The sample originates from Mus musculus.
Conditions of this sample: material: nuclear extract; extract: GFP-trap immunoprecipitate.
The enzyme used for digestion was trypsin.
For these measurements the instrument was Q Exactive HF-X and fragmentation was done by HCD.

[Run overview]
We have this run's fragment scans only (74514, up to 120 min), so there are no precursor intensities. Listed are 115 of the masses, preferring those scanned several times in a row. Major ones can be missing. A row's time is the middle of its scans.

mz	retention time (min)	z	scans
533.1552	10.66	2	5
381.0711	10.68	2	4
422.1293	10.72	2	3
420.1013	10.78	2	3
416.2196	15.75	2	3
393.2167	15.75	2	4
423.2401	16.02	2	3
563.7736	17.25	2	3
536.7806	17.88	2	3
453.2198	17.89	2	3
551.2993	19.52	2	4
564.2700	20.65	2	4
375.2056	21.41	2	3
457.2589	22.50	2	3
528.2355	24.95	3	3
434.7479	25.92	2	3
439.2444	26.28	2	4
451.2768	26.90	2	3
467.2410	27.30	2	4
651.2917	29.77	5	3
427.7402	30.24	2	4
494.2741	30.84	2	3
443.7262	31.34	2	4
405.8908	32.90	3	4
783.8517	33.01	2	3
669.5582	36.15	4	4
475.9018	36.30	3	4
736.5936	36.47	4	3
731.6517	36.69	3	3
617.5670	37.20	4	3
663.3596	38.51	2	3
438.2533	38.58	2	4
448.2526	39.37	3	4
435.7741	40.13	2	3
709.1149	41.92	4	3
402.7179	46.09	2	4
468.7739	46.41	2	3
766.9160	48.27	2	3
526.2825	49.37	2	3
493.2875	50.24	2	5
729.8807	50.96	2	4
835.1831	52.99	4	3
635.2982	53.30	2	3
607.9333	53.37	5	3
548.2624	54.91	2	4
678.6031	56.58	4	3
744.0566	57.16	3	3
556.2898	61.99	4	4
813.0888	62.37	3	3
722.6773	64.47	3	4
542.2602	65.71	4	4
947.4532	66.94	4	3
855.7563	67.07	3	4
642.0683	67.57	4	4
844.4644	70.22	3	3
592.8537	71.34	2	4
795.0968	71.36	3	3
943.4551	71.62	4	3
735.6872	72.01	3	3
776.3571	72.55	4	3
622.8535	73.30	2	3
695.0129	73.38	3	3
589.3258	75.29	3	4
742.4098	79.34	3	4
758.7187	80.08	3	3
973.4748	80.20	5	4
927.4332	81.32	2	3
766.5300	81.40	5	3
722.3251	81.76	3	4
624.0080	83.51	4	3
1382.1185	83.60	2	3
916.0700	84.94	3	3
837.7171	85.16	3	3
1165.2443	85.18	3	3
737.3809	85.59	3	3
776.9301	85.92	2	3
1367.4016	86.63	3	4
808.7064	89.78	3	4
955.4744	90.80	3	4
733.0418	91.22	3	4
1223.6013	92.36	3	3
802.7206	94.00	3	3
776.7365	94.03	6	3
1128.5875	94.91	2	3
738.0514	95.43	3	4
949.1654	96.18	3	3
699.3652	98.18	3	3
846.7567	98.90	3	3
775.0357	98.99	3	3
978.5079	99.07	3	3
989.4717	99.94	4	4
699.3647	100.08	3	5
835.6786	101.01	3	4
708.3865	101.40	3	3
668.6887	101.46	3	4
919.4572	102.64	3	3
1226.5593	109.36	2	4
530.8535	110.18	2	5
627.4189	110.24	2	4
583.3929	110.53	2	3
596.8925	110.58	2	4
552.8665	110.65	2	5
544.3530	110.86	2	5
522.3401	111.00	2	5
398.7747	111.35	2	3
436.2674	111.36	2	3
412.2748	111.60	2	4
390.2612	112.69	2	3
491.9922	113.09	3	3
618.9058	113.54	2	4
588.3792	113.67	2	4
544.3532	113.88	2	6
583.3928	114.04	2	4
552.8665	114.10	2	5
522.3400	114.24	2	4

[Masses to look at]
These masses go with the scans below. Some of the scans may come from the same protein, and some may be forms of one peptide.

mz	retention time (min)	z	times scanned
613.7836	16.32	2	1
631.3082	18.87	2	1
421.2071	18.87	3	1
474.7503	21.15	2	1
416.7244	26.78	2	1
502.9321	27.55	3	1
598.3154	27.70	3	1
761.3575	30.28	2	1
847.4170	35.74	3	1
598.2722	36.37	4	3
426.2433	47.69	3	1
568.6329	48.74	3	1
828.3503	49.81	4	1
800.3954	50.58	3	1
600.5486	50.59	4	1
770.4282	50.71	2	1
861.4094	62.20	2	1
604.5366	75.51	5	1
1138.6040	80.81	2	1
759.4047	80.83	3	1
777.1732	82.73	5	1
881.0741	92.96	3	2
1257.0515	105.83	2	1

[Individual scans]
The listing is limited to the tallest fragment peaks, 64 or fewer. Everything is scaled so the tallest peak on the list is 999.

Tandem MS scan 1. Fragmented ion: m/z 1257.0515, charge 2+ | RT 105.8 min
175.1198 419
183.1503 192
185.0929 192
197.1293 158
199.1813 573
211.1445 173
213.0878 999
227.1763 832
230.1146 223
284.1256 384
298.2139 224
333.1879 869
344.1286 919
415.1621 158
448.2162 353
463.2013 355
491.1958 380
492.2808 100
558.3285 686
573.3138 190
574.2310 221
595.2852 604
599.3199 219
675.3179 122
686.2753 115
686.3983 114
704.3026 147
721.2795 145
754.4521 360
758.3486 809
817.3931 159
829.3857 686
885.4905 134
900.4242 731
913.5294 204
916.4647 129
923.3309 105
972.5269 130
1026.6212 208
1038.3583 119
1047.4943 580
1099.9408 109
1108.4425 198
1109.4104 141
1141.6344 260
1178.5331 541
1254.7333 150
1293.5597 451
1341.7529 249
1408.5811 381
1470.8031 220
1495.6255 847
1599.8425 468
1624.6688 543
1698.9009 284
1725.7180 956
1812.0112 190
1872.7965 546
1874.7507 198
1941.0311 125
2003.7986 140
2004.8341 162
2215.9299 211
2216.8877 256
Suggested sequence: ILAPDMFTESDDMFAAYFDSAR (99%)
Matched peaks: y1+ at 175.1198; int PD-CO at 185.0929; a2+ at 199.1813; int PD at 213.0878; b2+ at 227.1763; int APD at 284.1256; b3+ at 298.2139; y3+ at 333.1879; int PDM at 344.1286; y4+ at 448.2162; int PDMF at 491.1958; b5-H2O+ at 492.2808; y5+ at 595.2852; y6+ at 758.3486; y7+ at 829.3857; y8+ at 900.4242; y9+ at 1047.4943; y19-NH3++ at 1099.9408; y10+ at 1178.5331; y11+ at 1293.5597; y12+ at 1408.5811; y13+ at 1495.6255; y14+ at 1624.6688; y15+ at 1725.7180; y16+ at 1872.7965

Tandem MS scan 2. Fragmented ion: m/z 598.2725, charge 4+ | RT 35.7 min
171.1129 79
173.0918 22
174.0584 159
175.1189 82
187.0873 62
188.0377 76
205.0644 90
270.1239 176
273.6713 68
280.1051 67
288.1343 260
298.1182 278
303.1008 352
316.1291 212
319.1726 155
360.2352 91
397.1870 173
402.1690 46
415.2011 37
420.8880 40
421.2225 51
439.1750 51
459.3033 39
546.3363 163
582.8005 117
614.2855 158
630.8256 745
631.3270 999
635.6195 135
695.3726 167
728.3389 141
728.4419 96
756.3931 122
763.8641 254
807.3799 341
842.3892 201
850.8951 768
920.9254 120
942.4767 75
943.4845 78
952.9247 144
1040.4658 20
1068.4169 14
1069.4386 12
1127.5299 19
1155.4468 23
Suggested sequence: none found

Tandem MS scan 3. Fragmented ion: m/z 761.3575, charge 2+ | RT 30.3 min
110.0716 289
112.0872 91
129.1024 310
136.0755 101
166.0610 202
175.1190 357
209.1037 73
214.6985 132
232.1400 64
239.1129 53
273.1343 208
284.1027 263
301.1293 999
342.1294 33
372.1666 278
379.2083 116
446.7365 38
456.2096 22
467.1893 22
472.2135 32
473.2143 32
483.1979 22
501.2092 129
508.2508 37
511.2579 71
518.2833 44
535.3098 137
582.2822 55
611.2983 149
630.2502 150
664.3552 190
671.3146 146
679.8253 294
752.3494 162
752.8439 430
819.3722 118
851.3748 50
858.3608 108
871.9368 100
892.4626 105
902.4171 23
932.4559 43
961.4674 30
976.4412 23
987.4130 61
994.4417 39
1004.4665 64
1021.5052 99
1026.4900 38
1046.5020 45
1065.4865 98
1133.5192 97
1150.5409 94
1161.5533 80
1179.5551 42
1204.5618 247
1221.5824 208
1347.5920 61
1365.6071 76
Suggested sequence: YHAEEVEERFGR (99%)
Matched peaks: H immonium at 110.0716; R-NH3 immonium at 112.0872; Y immonium at 136.0755; y1+ at 175.1190; int HA at 209.1037; y2+ at 232.1400; a2+ at 273.1343; b2+ at 301.1293; b3+ at 372.1666; y3+ at 379.2083; y7++ at 446.7365; int HAEE at 467.1893; a4+ at 473.2143; b4-H2O+ at 483.1979; b4+ at 501.2092; y8++ at 511.2579; y4-NH3+ at 518.2833; y4+ at 535.3098; y10++ at 611.2983; b5+ at 630.2502; y5+ at 664.3552; y11-NH3++ at 671.3146; y11++ at 679.8253; precursor-H2O++ at 752.3494; precursor-NH3++ at 752.8439; b7+ at 858.3608; y7+ at 892.4626; b8+ at 987.4130; y8+ at 1021.5052; y9-NH3+ at 1133.5192; y9+ at 1150.5409; y10-NH3+ at 1204.5618; y10+ at 1221.5824; b11+ at 1347.5920

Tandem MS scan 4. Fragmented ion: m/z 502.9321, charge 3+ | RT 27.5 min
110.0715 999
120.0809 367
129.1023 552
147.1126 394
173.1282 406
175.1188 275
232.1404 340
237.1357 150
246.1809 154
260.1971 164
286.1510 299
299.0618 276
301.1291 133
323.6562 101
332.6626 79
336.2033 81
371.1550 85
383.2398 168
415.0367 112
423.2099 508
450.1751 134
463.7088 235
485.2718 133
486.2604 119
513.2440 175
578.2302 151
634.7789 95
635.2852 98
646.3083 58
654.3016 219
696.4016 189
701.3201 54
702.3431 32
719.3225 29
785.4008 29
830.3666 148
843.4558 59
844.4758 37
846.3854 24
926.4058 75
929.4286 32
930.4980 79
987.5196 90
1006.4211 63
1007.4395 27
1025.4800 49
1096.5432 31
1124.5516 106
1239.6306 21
Suggested sequence: ERHPGSFDVVHVK (99%)
Matched peaks: H immonium at 110.0715; F immonium at 120.0809; y1-H2O+ at 129.1023; y1+ at 147.1126; int VH at 237.1357; y2+ at 246.1809; b2+ at 286.1510; b6-H2O++ at 323.6562; b6++ at 332.6626; int VVH at 336.2033; y3+ at 383.2398; b3+ at 423.2099; b8++ at 463.7088; b9++ at 513.2440; b6-H2O+ at 646.3083; y6+ at 696.4016; b8+ at 926.4058; y8+ at 930.4980; y9+ at 987.5196; b9+ at 1025.4800; b10+ at 1124.5516
Looks chimeric with: TVYHAEEVQCDGR, 3+, precursor 502.89. Ions: y1+ at 175.1188; y2+ at 232.1404; y4+ at 450.1751; y5+ at 578.2302; b6+ at 701.3201; b7+ at 830.3666; b8+ at 929.4286; y9+ at 1006.4211

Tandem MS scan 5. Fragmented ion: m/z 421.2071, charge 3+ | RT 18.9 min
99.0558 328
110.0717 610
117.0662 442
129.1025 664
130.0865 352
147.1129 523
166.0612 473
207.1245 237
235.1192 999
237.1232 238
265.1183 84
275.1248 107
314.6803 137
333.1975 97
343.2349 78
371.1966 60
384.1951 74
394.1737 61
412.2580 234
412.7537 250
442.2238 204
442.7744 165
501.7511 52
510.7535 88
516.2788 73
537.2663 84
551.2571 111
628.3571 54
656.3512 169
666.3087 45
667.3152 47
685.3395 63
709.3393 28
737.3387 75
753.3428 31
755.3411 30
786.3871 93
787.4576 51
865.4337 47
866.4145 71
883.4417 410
Suggested sequence: GSPHPTTNHWK (99%)
Matched peaks: H immonium at 110.0717; a2+ at 117.0662; y1-H2O+ at 129.1025; y1-NH3+ at 130.0865; y1+ at 147.1129; y7++ at 442.2238; y8-H2O++ at 501.7511; y8++ at 510.7535; int PTTNH at 551.2571; y5+ at 685.3395; int PTTNHW at 737.3387; y6+ at 786.3871; y7-H2O+ at 865.4337; y7-NH3+ at 866.4145; y7+ at 883.4417

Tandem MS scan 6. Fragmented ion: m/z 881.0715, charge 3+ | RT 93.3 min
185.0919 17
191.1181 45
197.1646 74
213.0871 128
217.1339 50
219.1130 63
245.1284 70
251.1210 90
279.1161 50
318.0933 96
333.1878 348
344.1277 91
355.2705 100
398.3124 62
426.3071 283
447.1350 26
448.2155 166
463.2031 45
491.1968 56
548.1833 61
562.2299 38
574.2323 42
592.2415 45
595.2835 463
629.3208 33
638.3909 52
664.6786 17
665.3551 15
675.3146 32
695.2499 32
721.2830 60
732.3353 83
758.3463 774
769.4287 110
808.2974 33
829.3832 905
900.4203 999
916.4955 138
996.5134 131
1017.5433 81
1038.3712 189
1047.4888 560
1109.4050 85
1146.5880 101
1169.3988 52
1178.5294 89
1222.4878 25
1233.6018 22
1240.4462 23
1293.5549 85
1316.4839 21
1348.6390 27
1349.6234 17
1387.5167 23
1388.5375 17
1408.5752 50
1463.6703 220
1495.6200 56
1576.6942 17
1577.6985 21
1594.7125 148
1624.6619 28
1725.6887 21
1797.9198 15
Relative to scan 1, the neutral mass is about 128.10 Da heavier. Recurring here: scan 1's y7+, y8+, y9+, y10+, y11+, y12+, y13+ and y14+. Moved by the same mass: scan 1's b2+ to 355.2705 (b3+ here), b3+ to 426.3071 (b4+ here).
Suggested sequence: KILAPDMFTESDDMFAAYFDSAR (99%)
Matched peaks: int PD-CO at 185.0919; int FA-CO at 191.1181; int PD at 213.0871; int FA at 219.1130; int MF-CO at 251.1210; int MF at 279.1161; int SDD at 318.0933; y3+ at 333.1878; int PDM at 344.1277; b3+ at 355.2705; a4+ at 398.3124; b4+ at 426.3071; int ESDD at 447.1350; y4+ at 448.2155; int PDMF at 491.1968; int PDMFT at 592.2415; y5+ at 595.2835; b6+ at 638.3909; int PDMFTE at 721.2830; b13++ at 732.3353; y6+ at 758.3463; b7+ at 769.4287; y7+ at 829.3832; y8+ at 900.4203; b8+ at 916.4955; b9+ at 1017.5433; y9+ at 1047.4888; b10+ at 1146.5880; y10+ at 1178.5294; y11+ at 1293.5549; b12+ at 1348.6390; y12+ at 1408.5752; b13+ at 1463.6703; y13+ at 1495.6200; b14-H2O+ at 1576.6942; b14-NH3+ at 1577.6985; b14+ at 1594.7125; y14+ at 1624.6619

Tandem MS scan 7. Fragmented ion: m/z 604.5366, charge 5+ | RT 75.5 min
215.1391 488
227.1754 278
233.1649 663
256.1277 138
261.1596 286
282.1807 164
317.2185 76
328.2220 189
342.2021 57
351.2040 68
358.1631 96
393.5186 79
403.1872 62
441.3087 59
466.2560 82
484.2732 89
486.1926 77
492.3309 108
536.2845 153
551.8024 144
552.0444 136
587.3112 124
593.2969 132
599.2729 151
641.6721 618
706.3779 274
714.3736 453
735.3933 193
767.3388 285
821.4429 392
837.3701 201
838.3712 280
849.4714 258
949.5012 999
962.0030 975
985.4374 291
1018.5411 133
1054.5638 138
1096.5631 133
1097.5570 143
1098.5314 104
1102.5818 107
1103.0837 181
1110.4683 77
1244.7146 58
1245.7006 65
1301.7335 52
Suggested sequence: TLLISSLSPALPAEHLEDRLFHQFKR (60%)
Matched peaks: b2+ at 215.1391; int SPA at 256.1277; int PAL at 282.1807; b3+ at 328.2220; int LED at 358.1631; b4+ at 441.3087; y15+++ at 641.6721; y18+++ at 735.3933; y15++ at 962.0030; y16++ at 1018.5411; y18++ at 1102.5818; y18++ isotope at 1103.0837
Looks chimeric with: NENQLIIFADDTYPR, 3+, precursor 603.63. Ions: b4+ at 486.1926; y4+ at 536.2845; b5+ at 599.2729; y7+ at 837.3701

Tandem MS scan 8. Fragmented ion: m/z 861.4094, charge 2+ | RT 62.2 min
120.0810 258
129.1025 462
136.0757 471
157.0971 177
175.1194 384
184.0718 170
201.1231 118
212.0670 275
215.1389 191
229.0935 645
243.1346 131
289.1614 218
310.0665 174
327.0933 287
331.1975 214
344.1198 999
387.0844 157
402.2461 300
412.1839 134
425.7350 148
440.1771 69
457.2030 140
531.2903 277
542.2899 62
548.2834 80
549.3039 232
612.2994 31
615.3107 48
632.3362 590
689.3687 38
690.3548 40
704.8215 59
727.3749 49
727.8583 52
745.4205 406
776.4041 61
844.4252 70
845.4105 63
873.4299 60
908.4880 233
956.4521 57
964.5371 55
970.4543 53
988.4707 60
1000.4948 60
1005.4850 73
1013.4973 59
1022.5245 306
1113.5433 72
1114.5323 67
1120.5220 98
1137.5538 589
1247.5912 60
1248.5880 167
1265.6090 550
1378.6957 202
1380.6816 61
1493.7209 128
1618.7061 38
Suggested sequence: NNDLQDNYLTELNR (99%)
Matched peaks: Y immonium at 136.0757; y1+ at 175.1194; b2-NH3+ at 212.0670; int LT at 215.1389; b2+ at 229.0935; int EL at 243.1346; y2+ at 289.1614; b3-NH3+ at 327.0933; b3+ at 344.1198; y3+ at 402.2461; b4-NH3+ at 440.1771; b4+ at 457.2030; y4+ at 531.2903; y5-NH3+ at 615.3107; y5+ at 632.3362; y6+ at 745.4205; y7+ at 908.4880; y8+ at 1022.5245; y9-NH3+ at 1120.5220; y9+ at 1137.5538; y10-H2O+ at 1247.5912; y10-NH3+ at 1248.5880; y10+ at 1265.6090; y11+ at 1378.6957; y12+ at 1493.7209

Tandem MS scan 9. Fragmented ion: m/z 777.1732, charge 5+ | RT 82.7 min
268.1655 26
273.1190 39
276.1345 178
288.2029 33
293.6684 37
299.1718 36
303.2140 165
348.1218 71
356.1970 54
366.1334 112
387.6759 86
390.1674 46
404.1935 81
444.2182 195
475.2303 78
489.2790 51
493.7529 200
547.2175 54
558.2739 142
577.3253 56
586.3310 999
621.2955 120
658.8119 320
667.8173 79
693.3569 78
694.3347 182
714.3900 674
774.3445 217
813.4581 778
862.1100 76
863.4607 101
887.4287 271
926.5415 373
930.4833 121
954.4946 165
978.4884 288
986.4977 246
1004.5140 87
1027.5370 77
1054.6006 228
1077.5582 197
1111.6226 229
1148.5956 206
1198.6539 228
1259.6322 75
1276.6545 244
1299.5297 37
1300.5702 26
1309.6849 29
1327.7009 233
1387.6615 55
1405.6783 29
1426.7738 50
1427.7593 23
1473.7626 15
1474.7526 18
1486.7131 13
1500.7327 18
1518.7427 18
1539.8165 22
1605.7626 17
Suggested sequence: GQFGDSGFNPYEPAVDFFSGDIMIHPVTNRPADKR (60%)
Matched peaks: y5++ at 293.6684; y2+ at 303.2140; y4+ at 489.2790; y10++ at 577.3253; y5+ at 586.3310; y18++ at 1027.5370; b12+ at 1299.5297

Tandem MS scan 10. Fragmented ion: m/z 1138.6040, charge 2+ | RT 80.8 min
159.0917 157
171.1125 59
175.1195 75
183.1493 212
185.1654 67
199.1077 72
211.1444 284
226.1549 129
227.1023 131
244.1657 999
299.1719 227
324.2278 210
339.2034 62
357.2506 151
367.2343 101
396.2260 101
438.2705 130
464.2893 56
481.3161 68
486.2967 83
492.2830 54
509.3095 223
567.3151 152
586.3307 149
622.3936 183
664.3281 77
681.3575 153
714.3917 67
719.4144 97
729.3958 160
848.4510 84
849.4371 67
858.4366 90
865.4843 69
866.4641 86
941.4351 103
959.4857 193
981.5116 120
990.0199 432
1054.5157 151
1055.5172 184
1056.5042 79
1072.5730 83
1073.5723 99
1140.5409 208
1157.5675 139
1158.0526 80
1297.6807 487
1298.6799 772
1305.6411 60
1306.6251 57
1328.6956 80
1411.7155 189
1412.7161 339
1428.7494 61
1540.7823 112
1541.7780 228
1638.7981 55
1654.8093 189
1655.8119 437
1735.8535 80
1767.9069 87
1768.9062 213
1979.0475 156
Suggested sequence: LGQPLLNENPQLTEGWEIPK (99%)
Matched peaks: W immonium at 159.0917; b2+ at 171.1125; y2-H2O+ at 226.1549; y2+ at 244.1657; b3+ at 299.1719; int PLL at 324.2278; int QPL at 339.2034; y3+ at 357.2506; b4+ at 396.2260; int PLLN at 438.2705; a5+ at 481.3161; y4+ at 486.2967; b5-NH3+ at 492.2830; b5+ at 509.3095; int PLLNE at 567.3151; b6+ at 622.3936; int PLLNEN at 681.3575; b7-NH3+ at 719.4144; y6+ at 729.3958; b8-NH3+ at 848.4510; y7+ at 858.4366; b8+ at 865.4843; y8+ at 959.4857; y9+ at 1072.5730; y9+ isotope at 1073.5723; y11+ at 1297.6807; y11+ isotope at 1298.6799; y12+ at 1411.7155; y13+ at 1540.7823; y14+ at 1654.8093; y15+ at 1767.9069

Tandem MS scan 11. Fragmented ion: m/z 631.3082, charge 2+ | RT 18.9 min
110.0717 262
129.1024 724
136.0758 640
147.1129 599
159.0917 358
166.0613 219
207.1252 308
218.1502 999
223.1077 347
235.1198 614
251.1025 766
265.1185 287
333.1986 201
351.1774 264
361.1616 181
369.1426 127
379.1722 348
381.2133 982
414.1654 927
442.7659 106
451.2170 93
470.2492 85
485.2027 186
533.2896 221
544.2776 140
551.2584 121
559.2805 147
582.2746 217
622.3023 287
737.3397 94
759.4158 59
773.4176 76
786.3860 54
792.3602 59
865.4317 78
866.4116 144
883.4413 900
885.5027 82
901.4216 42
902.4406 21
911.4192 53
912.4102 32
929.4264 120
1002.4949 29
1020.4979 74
Same neutral mass as scan 5, at another charge and at about the same time. Shared peaks include scan 5's y1+, y6+ and y7+.
Suggested sequence: GSPHPTTNHWK (99%)
Matched peaks: H immonium at 110.0717; y1-H2O+ at 129.1024; y1+ at 147.1129; W immonium at 159.0917; y2+ at 333.1986; a4+ at 351.1774; b4-H2O+ at 361.1616; b4+ at 379.1722; y3+ at 470.2492; int PTTNH at 551.2584; y9++ at 559.2805; precursor-H2O++ at 622.3023; int PTTNHW at 737.3397; y6+ at 786.3860; b8+ at 792.3602; y7-H2O+ at 865.4317; y7-NH3+ at 866.4116; y7+ at 883.4413; a9+ at 901.4216; b9-H2O+ at 911.4192; b9-NH3+ at 912.4102; b9+ at 929.4264; y8-H2O+ at 1002.4949; y8+ at 1020.4979

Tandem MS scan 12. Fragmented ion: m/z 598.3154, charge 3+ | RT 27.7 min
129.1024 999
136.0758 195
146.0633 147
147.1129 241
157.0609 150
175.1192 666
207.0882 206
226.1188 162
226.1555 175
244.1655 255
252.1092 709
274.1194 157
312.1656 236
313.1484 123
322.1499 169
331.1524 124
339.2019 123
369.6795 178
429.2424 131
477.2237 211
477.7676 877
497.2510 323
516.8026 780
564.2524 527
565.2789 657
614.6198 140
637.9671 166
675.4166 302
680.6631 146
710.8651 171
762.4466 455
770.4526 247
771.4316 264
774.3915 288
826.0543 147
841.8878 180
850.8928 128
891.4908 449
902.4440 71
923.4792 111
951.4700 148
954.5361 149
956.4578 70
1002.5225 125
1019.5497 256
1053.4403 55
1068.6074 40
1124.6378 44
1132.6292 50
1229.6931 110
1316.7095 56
Suggested sequence: HNPQSPLQESSATLKR (99%)
Matched peaks: y1+ at 175.1192; b2+ at 252.1092; b5-NH3++ at 274.1194; int PQS at 313.1484; b6-H2O++ at 322.1499; b6++ at 331.1524; int PLQ at 339.2019; b4+ at 477.2237; b5+ at 564.2524; y6+ at 675.4166; y7+ at 762.4466; b7+ at 774.3915; y8+ at 891.4908; b8+ at 902.4440; y9-NH3+ at 1002.5225; y9+ at 1019.5497; y10+ at 1132.6292; y11+ at 1229.6931; y12+ at 1316.7095

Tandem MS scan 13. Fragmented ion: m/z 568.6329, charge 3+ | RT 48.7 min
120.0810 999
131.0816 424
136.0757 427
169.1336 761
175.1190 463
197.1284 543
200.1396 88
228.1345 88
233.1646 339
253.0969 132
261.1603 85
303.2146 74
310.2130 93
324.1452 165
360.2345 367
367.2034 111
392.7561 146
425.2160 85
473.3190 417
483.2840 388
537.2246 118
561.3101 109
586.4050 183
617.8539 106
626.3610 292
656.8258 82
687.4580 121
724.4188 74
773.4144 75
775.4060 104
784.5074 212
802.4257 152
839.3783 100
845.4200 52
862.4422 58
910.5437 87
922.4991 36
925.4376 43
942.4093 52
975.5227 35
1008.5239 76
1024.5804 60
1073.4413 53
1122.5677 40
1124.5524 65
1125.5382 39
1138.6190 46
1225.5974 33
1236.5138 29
Suggested sequence: unknown

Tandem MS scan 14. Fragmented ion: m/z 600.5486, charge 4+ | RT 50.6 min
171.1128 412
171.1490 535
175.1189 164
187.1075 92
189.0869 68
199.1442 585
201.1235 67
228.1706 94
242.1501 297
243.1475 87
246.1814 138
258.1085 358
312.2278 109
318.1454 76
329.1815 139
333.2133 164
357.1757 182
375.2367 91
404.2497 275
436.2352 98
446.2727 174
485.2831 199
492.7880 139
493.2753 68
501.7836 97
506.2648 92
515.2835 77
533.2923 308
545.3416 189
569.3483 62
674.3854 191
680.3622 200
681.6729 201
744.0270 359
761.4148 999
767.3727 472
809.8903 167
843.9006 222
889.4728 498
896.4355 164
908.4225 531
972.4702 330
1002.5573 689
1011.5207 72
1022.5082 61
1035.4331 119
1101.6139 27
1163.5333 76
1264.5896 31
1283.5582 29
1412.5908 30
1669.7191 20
Suggested sequence: VAADVKEYERENVDTFEASVK (99%)
Matched peaks: b2+ at 171.1128; y2-H2O+ at 228.1706; b3+ at 242.1501; y2+ at 246.1814; int AAD at 258.1085; a4+ at 329.1815; y3+ at 333.2133; b4+ at 357.1757; y4+ at 404.2497; y5-H2O+ at 515.2835; y5+ at 533.2923; y6+ at 680.3622; y17+++ at 681.6729; y20+++ at 767.3727; b14++ at 809.8903; y14++ at 843.9006; y8+ at 896.4355; y15++ at 908.4225; y16++ at 972.4702
Looks chimeric with: VVLQSEVASLR, 2+, precursor 600.85. Ions: y1+ at 175.1189; b2+ at 199.1442; b3+ at 312.2278; y3+ at 375.2367; y4+ at 446.2727; y5+ at 545.3416; y6+ at 674.3854; y7+ at 761.4148; y8+ at 889.4728; y9+ at 1002.5573

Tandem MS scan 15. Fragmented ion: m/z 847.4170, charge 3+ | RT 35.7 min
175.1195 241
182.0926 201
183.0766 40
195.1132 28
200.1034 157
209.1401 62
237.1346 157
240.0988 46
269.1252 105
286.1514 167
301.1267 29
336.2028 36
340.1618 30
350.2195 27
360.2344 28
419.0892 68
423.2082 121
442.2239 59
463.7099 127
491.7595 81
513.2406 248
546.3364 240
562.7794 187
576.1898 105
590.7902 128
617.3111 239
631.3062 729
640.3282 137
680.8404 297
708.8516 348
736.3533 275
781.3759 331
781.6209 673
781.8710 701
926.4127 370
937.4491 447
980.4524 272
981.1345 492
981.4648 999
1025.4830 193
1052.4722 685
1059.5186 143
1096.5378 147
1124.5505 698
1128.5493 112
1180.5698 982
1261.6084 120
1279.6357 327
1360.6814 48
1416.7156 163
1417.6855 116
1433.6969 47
Against scan 4, the neutral mass is about 1033.45 Da heavier. The peaks in common include scan 4's b2+, b3+, b8+, b8++, b9+, b9++ and b10+. Moved by the same mass: scan 4's y1+ to 1180.5698 (y11+ here), y2+ to 1279.6357 (y12+ here), y3+ to 1416.7156 (y13+ here).
Suggested sequence: ERHPGSFDVVHVKDANGNSFATR (90%)
Matched peaks: y1+ at 175.1195; int VH-CO at 209.1401; int VH at 237.1346; b2-NH3+ at 269.1252; b2+ at 286.1514; int VVH at 336.2028; b3+ at 423.2082; b8++ at 463.7099; b9++ at 513.2406; b10++ at 562.7794; y11++ at 590.7902; b11++ at 631.3062; y12++ at 640.3282; b12++ at 680.8404; y13++ at 708.8516; b8+ at 926.4127; y9+ at 937.4491; b9+ at 1025.4830; y10+ at 1052.4722; y20++ at 1059.5186; b10+ at 1124.5505; y11+ at 1180.5698; b11+ at 1261.6084; y12+ at 1279.6357; b12+ at 1360.6814; y13+ at 1416.7156

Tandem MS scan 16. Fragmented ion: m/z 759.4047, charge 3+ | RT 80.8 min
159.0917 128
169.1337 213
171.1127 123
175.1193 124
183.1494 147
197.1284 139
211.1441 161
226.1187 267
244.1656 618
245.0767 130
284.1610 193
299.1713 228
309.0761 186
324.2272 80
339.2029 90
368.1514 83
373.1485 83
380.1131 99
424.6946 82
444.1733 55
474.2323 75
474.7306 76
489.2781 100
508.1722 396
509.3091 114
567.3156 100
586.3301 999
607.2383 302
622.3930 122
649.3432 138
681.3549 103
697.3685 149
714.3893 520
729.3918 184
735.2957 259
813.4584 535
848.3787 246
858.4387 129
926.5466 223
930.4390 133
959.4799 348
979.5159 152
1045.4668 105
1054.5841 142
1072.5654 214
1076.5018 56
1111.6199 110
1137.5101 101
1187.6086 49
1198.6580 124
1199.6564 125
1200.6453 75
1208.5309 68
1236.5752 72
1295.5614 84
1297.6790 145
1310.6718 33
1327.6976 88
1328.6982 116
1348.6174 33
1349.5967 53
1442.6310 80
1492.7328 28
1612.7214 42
Same neutral mass as scan 10, at another charge and at about the same time. Recurring here: that scan's b5+, b6+, y2+, y6+, y7+, y8+, y9+ and y11+.
Suggested sequence: LGQPLLNENPQLTEGWEIPK (99%)
Matched peaks: W immonium at 159.0917; b2+ at 171.1127; y2+ at 244.1656; b3+ at 299.1713; int PLL at 324.2272; int QPL at 339.2029; int EGW at 373.1485; b5+ at 509.3091; int PLLNE at 567.3156; b6+ at 622.3930; y11++ at 649.3432; int PLLNEN at 681.3549; y6+ at 729.3918; y7+ at 858.4387; y8+ at 959.4799; b9+ at 979.5159; y9+ at 1072.5654; b11-NH3+ at 1187.6086; y11+ at 1297.6790

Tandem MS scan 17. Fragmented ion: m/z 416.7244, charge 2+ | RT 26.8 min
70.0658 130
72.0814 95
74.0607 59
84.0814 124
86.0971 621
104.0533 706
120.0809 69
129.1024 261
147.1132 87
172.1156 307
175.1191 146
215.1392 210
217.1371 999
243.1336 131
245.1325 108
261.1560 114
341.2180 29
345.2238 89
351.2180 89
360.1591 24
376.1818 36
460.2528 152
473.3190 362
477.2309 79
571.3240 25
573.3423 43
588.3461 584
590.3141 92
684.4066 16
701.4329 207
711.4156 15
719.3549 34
Suggested sequence: LEITDNK (99%)
Matched peaks: T immonium at 74.0607; K-NH3 immonium at 84.0814; L/I immonium at 86.0971; y1-H2O+ at 129.1024; y1+ at 147.1132; a2+ at 215.1392; b2+ at 243.1336; y2+ at 261.1560; y3+ at 376.1818; y4+ at 477.2309; y5+ at 590.3141; y6+ at 719.3549

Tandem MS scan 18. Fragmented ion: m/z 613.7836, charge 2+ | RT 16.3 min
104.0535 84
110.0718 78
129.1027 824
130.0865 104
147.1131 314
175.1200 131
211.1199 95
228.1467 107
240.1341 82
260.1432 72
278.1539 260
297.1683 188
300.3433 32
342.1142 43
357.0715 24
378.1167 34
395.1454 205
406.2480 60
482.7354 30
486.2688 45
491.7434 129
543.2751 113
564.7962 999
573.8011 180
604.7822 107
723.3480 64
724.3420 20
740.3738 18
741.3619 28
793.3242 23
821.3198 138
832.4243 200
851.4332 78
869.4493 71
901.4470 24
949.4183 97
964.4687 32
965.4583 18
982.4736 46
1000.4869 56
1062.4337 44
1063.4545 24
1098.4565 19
Suggested sequence: ARS(+79.97)PAEEKMK (99%)
Matched peaks: M immonium at 104.0535; y1-H2O+ at 129.1027; y1-NH3+ at 130.0865; y1+ at 147.1131; b2-NH3+ at 211.1199; b2+ at 228.1467; y2-H2O+ at 260.1432; y2+ at 278.1539; b3-H3PO4+ at 297.1683; b3-NH3+ at 378.1167; b3+ at 395.1454; y3+ at 406.2480; b9-H3PO4++ at 491.7434; precursor-H3PO4++ at 564.7962; precursor-H2O++ at 604.7822; b7-H3PO4+ at 723.3480; a7+ at 793.3242; b7+ at 821.3198; y7+ at 832.4243; b8-H3PO4+ at 851.4332; y8-H3PO4+ at 901.4470; b8+ at 949.4183; b9-H3PO4+ at 982.4736

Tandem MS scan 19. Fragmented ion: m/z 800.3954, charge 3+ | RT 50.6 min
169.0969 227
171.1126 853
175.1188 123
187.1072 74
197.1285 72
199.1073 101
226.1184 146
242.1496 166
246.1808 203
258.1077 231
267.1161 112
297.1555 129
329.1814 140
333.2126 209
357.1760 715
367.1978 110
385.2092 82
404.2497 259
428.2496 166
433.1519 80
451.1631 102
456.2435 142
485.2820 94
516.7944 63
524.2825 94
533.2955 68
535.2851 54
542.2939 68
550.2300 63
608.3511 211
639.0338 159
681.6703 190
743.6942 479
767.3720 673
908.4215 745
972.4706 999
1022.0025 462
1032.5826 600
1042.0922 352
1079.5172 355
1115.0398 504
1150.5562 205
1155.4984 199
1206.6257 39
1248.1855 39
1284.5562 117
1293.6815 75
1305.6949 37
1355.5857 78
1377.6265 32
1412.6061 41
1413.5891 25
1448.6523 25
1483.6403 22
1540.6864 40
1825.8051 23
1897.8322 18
Same neutral mass as scan 14, in a different charge state and at about the same time. Recurring here: scan 14's b4+, y2+, y3+, y4+, y5+, y15++, y16++ and y20+++.
Suggested sequence: VAADVKEYERENVDTFEASVK (99%)
Matched peaks: int SV-H2O at 169.0969; b2+ at 171.1126; int SV at 187.1072; b3+ at 242.1496; y2+ at 246.1808; int AAD at 258.1077; a4+ at 329.1814; y3+ at 333.2126; b4+ at 357.1760; y4+ at 404.2497; a5+ at 428.2496; b5+ at 456.2435; y5+ at 533.2955; y19+++ at 743.6942; y20+++ at 767.3720; y15++ at 908.4215; y16++ at 972.4706; y17++ at 1022.0025; y18++ at 1079.5172; y19++ at 1115.0398; y20++ at 1150.5562

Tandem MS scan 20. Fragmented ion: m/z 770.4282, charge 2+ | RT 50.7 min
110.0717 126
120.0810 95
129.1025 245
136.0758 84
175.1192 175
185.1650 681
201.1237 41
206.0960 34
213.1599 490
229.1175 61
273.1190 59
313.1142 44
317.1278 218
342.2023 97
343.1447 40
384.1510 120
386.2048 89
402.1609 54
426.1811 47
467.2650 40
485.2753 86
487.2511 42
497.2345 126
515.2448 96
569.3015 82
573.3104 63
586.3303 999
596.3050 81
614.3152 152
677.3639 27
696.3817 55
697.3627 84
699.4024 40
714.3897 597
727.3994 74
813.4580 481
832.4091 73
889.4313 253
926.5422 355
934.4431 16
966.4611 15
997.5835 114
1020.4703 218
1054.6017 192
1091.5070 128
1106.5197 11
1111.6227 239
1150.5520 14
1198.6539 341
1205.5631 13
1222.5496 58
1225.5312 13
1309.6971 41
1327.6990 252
Suggested sequence: KLQDEIDRALPNK (45%)
Matched peaks: y1-H2O+ at 129.1025; b4-H2O+ at 467.2650; b4+ at 485.2753; b5-H2O+ at 596.3050; b5+ at 614.3152; a6+ at 699.4024; b6+ at 727.3994; y7+ at 813.4580; y8+ at 926.5422
Looks chimeric with: MGQMAMGGAMGINNR, 2+, precursor 769.84. Ions: y1+ at 175.1192; b3+ at 317.1278; y5+ at 573.3104; y8+ at 832.4091; y9+ at 889.4313; y10+ at 1020.4703; y11+ at 1091.5070; y12+ at 1222.5496

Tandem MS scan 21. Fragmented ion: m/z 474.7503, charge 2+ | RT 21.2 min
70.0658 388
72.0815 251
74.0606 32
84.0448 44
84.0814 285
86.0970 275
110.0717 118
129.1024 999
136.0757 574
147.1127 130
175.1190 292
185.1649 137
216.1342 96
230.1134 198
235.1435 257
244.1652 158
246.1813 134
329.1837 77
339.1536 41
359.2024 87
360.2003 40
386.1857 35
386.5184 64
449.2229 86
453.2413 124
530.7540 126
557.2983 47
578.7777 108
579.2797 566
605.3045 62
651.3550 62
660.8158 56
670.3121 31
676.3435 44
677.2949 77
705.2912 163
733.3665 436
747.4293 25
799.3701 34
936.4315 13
Suggested sequence: SKGAGEMLR (98%)
Matched peaks: E-H2O immonium at 84.0448; K-NH3 immonium at 84.0814; L/I immonium at 86.0970; y1+ at 175.1190; b2+ at 216.1342; y5+ at 605.3045; y6+ at 676.3435; y7+ at 733.3665

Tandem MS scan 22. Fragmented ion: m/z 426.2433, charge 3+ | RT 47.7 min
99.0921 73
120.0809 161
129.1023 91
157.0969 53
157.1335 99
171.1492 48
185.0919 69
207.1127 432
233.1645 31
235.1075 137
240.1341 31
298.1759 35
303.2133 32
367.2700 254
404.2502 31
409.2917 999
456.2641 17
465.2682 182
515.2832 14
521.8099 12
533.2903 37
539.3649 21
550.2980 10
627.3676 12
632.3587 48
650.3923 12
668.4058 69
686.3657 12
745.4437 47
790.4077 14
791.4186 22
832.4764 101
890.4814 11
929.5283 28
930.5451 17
Suggested sequence: SFIPSLVEKEK (99%)
Matched peaks: F immonium at 120.0809; y1-H2O+ at 129.1023; a2+ at 207.1127; b2+ at 235.1075; int IPS at 298.1759; y3+ at 404.2502; y8-H2O++ at 456.2641; y8++ at 465.2682; y4-H2O+ at 515.2832; y9++ at 521.8099; y4+ at 533.2903; y5+ at 632.3587; y6+ at 745.4437; y7+ at 832.4764; y8+ at 929.5283

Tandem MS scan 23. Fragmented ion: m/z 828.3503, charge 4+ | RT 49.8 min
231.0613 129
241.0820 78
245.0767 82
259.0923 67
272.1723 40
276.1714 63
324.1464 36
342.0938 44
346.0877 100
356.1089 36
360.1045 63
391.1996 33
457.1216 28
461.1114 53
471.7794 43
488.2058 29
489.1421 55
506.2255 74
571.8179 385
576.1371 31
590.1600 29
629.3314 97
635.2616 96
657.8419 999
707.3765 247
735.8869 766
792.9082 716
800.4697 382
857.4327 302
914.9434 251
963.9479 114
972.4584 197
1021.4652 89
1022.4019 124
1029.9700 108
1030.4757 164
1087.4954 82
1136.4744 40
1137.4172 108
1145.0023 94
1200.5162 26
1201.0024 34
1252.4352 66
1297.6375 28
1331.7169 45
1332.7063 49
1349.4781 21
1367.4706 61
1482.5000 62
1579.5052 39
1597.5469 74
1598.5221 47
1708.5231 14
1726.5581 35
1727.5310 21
Suggested sequence: FKDDEEEEDDDDDENGVGDAELQEQLRR (99%)
Matched peaks: int DD at 231.0613; int EE-H2O at 241.0820; int DE at 245.0767; int EE at 259.0923; b2+ at 276.1714; int DDE-H2O at 342.0938; int DDD at 346.0877; int DDE at 360.1045; b3+ at 391.1996; y7++ at 471.7794; b4-H2O+ at 488.2058; b4+ at 506.2255; y9++ at 571.8179; y10++ at 629.3314; b5+ at 635.2616; y11++ at 657.8419; y12++ at 707.3765; y13++ at 735.8869; y14++ at 792.9082; y15++ at 857.4327; y16++ at 914.9434; y17-NH3++ at 963.9479; y17++ at 972.4584; y18-NH3++ at 1021.4652; b8+ at 1022.4019; y18++ at 1029.9700; y18++ isotope at 1030.4757; y19++ at 1087.4954; y20-NH3++ at 1136.4744; b9+ at 1137.4172; y20++ at 1145.0023; y21-H2O++ at 1200.5162; y21-NH3++ at 1201.0024; b10+ at 1252.4352; y11-NH3+ at 1297.6375; b11-H2O+ at 1349.4781; b11+ at 1367.4706; b12+ at 1482.5000; b13-H2O+ at 1579.5052; b13+ at 1597.5469; b14+ at 1726.5581

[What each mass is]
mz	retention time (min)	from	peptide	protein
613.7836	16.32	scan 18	ARS(+79.97)PAEEKMK	Prp4k
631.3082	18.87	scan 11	GSPHPTTNHWK	Usp30
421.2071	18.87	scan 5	GSPHPTTNHWK	Usp30
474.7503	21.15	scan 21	SKGAGEMLR	Prp4k
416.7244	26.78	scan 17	LEITDNK	Prp4k
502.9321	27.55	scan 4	ERHPGSFDVVHVK	Rps4x
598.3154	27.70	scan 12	HNPQSPLQESSATLKR	Hdac6
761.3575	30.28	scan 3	YHAEEVEERFGR	Zcchc8
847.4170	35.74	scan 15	ERHPGSFDVVHVKDANGNSFATR	Rps4x
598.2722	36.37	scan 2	not assigned	-
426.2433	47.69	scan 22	SFIPSLVEKEK	Bop1
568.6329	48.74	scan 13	not assigned	-
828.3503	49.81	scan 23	FKDDEEEEDDDDDENGVGDAELQEQLRR	Zcchc8
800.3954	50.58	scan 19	VAADVKEYERENVDTFEASVK	Prp4k
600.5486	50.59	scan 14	VAADVKEYERENVDTFEASVK	Prp4k
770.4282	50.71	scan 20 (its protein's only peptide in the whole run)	KLQDEIDRALPNK (only a guess)	Cyp3a57, if the peptide is right (rests on one peptide)
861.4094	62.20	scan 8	NNDLQDNYLTELNR	Luzp1
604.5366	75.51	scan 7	TLLISSLSPALPAEHLEDRLFHQFKR (uncertain)	Rbm15b, if the peptide is right
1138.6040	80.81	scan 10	LGQPLLNENPQLTEGWEIPK	Zcchc8
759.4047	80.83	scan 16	LGQPLLNENPQLTEGWEIPK	Zcchc8
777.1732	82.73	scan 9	GQFGDSGFNPYEPAVDFFSGDIMIHPVTNRPADKR (uncertain)	Bop1, if the peptide is right
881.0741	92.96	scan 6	KILAPDMFTESDDMFAAYFDSAR	Prp4k
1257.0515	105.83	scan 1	ILAPDMFTESDDMFAAYFDSAR	Prp4k

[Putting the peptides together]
- Scans 1, 6, 14, 17, 18, 19 and 21: 6 peptides of Serine/threonine-protein kinase PRP4 homolog (Prp4k, Q61136). These scans cover residues 172-178, 202-210, 256-265, 588-608 and 626-648 of its 1007 residues.
- Scans 3, 10, 16 and 23: 3 peptides of Zinc finger CCHC domain-containing protein 8 (Zcchc8, Q9CYA6). These scans cover residues 31-58, 186-205 and 277-288 of its 709 residues.
- Scans 4 and 15: 2 peptides of Small ribosomal subunit protein eS4 (Rps4x, P62702). These scans cover residues 199-221 of its 263 residues.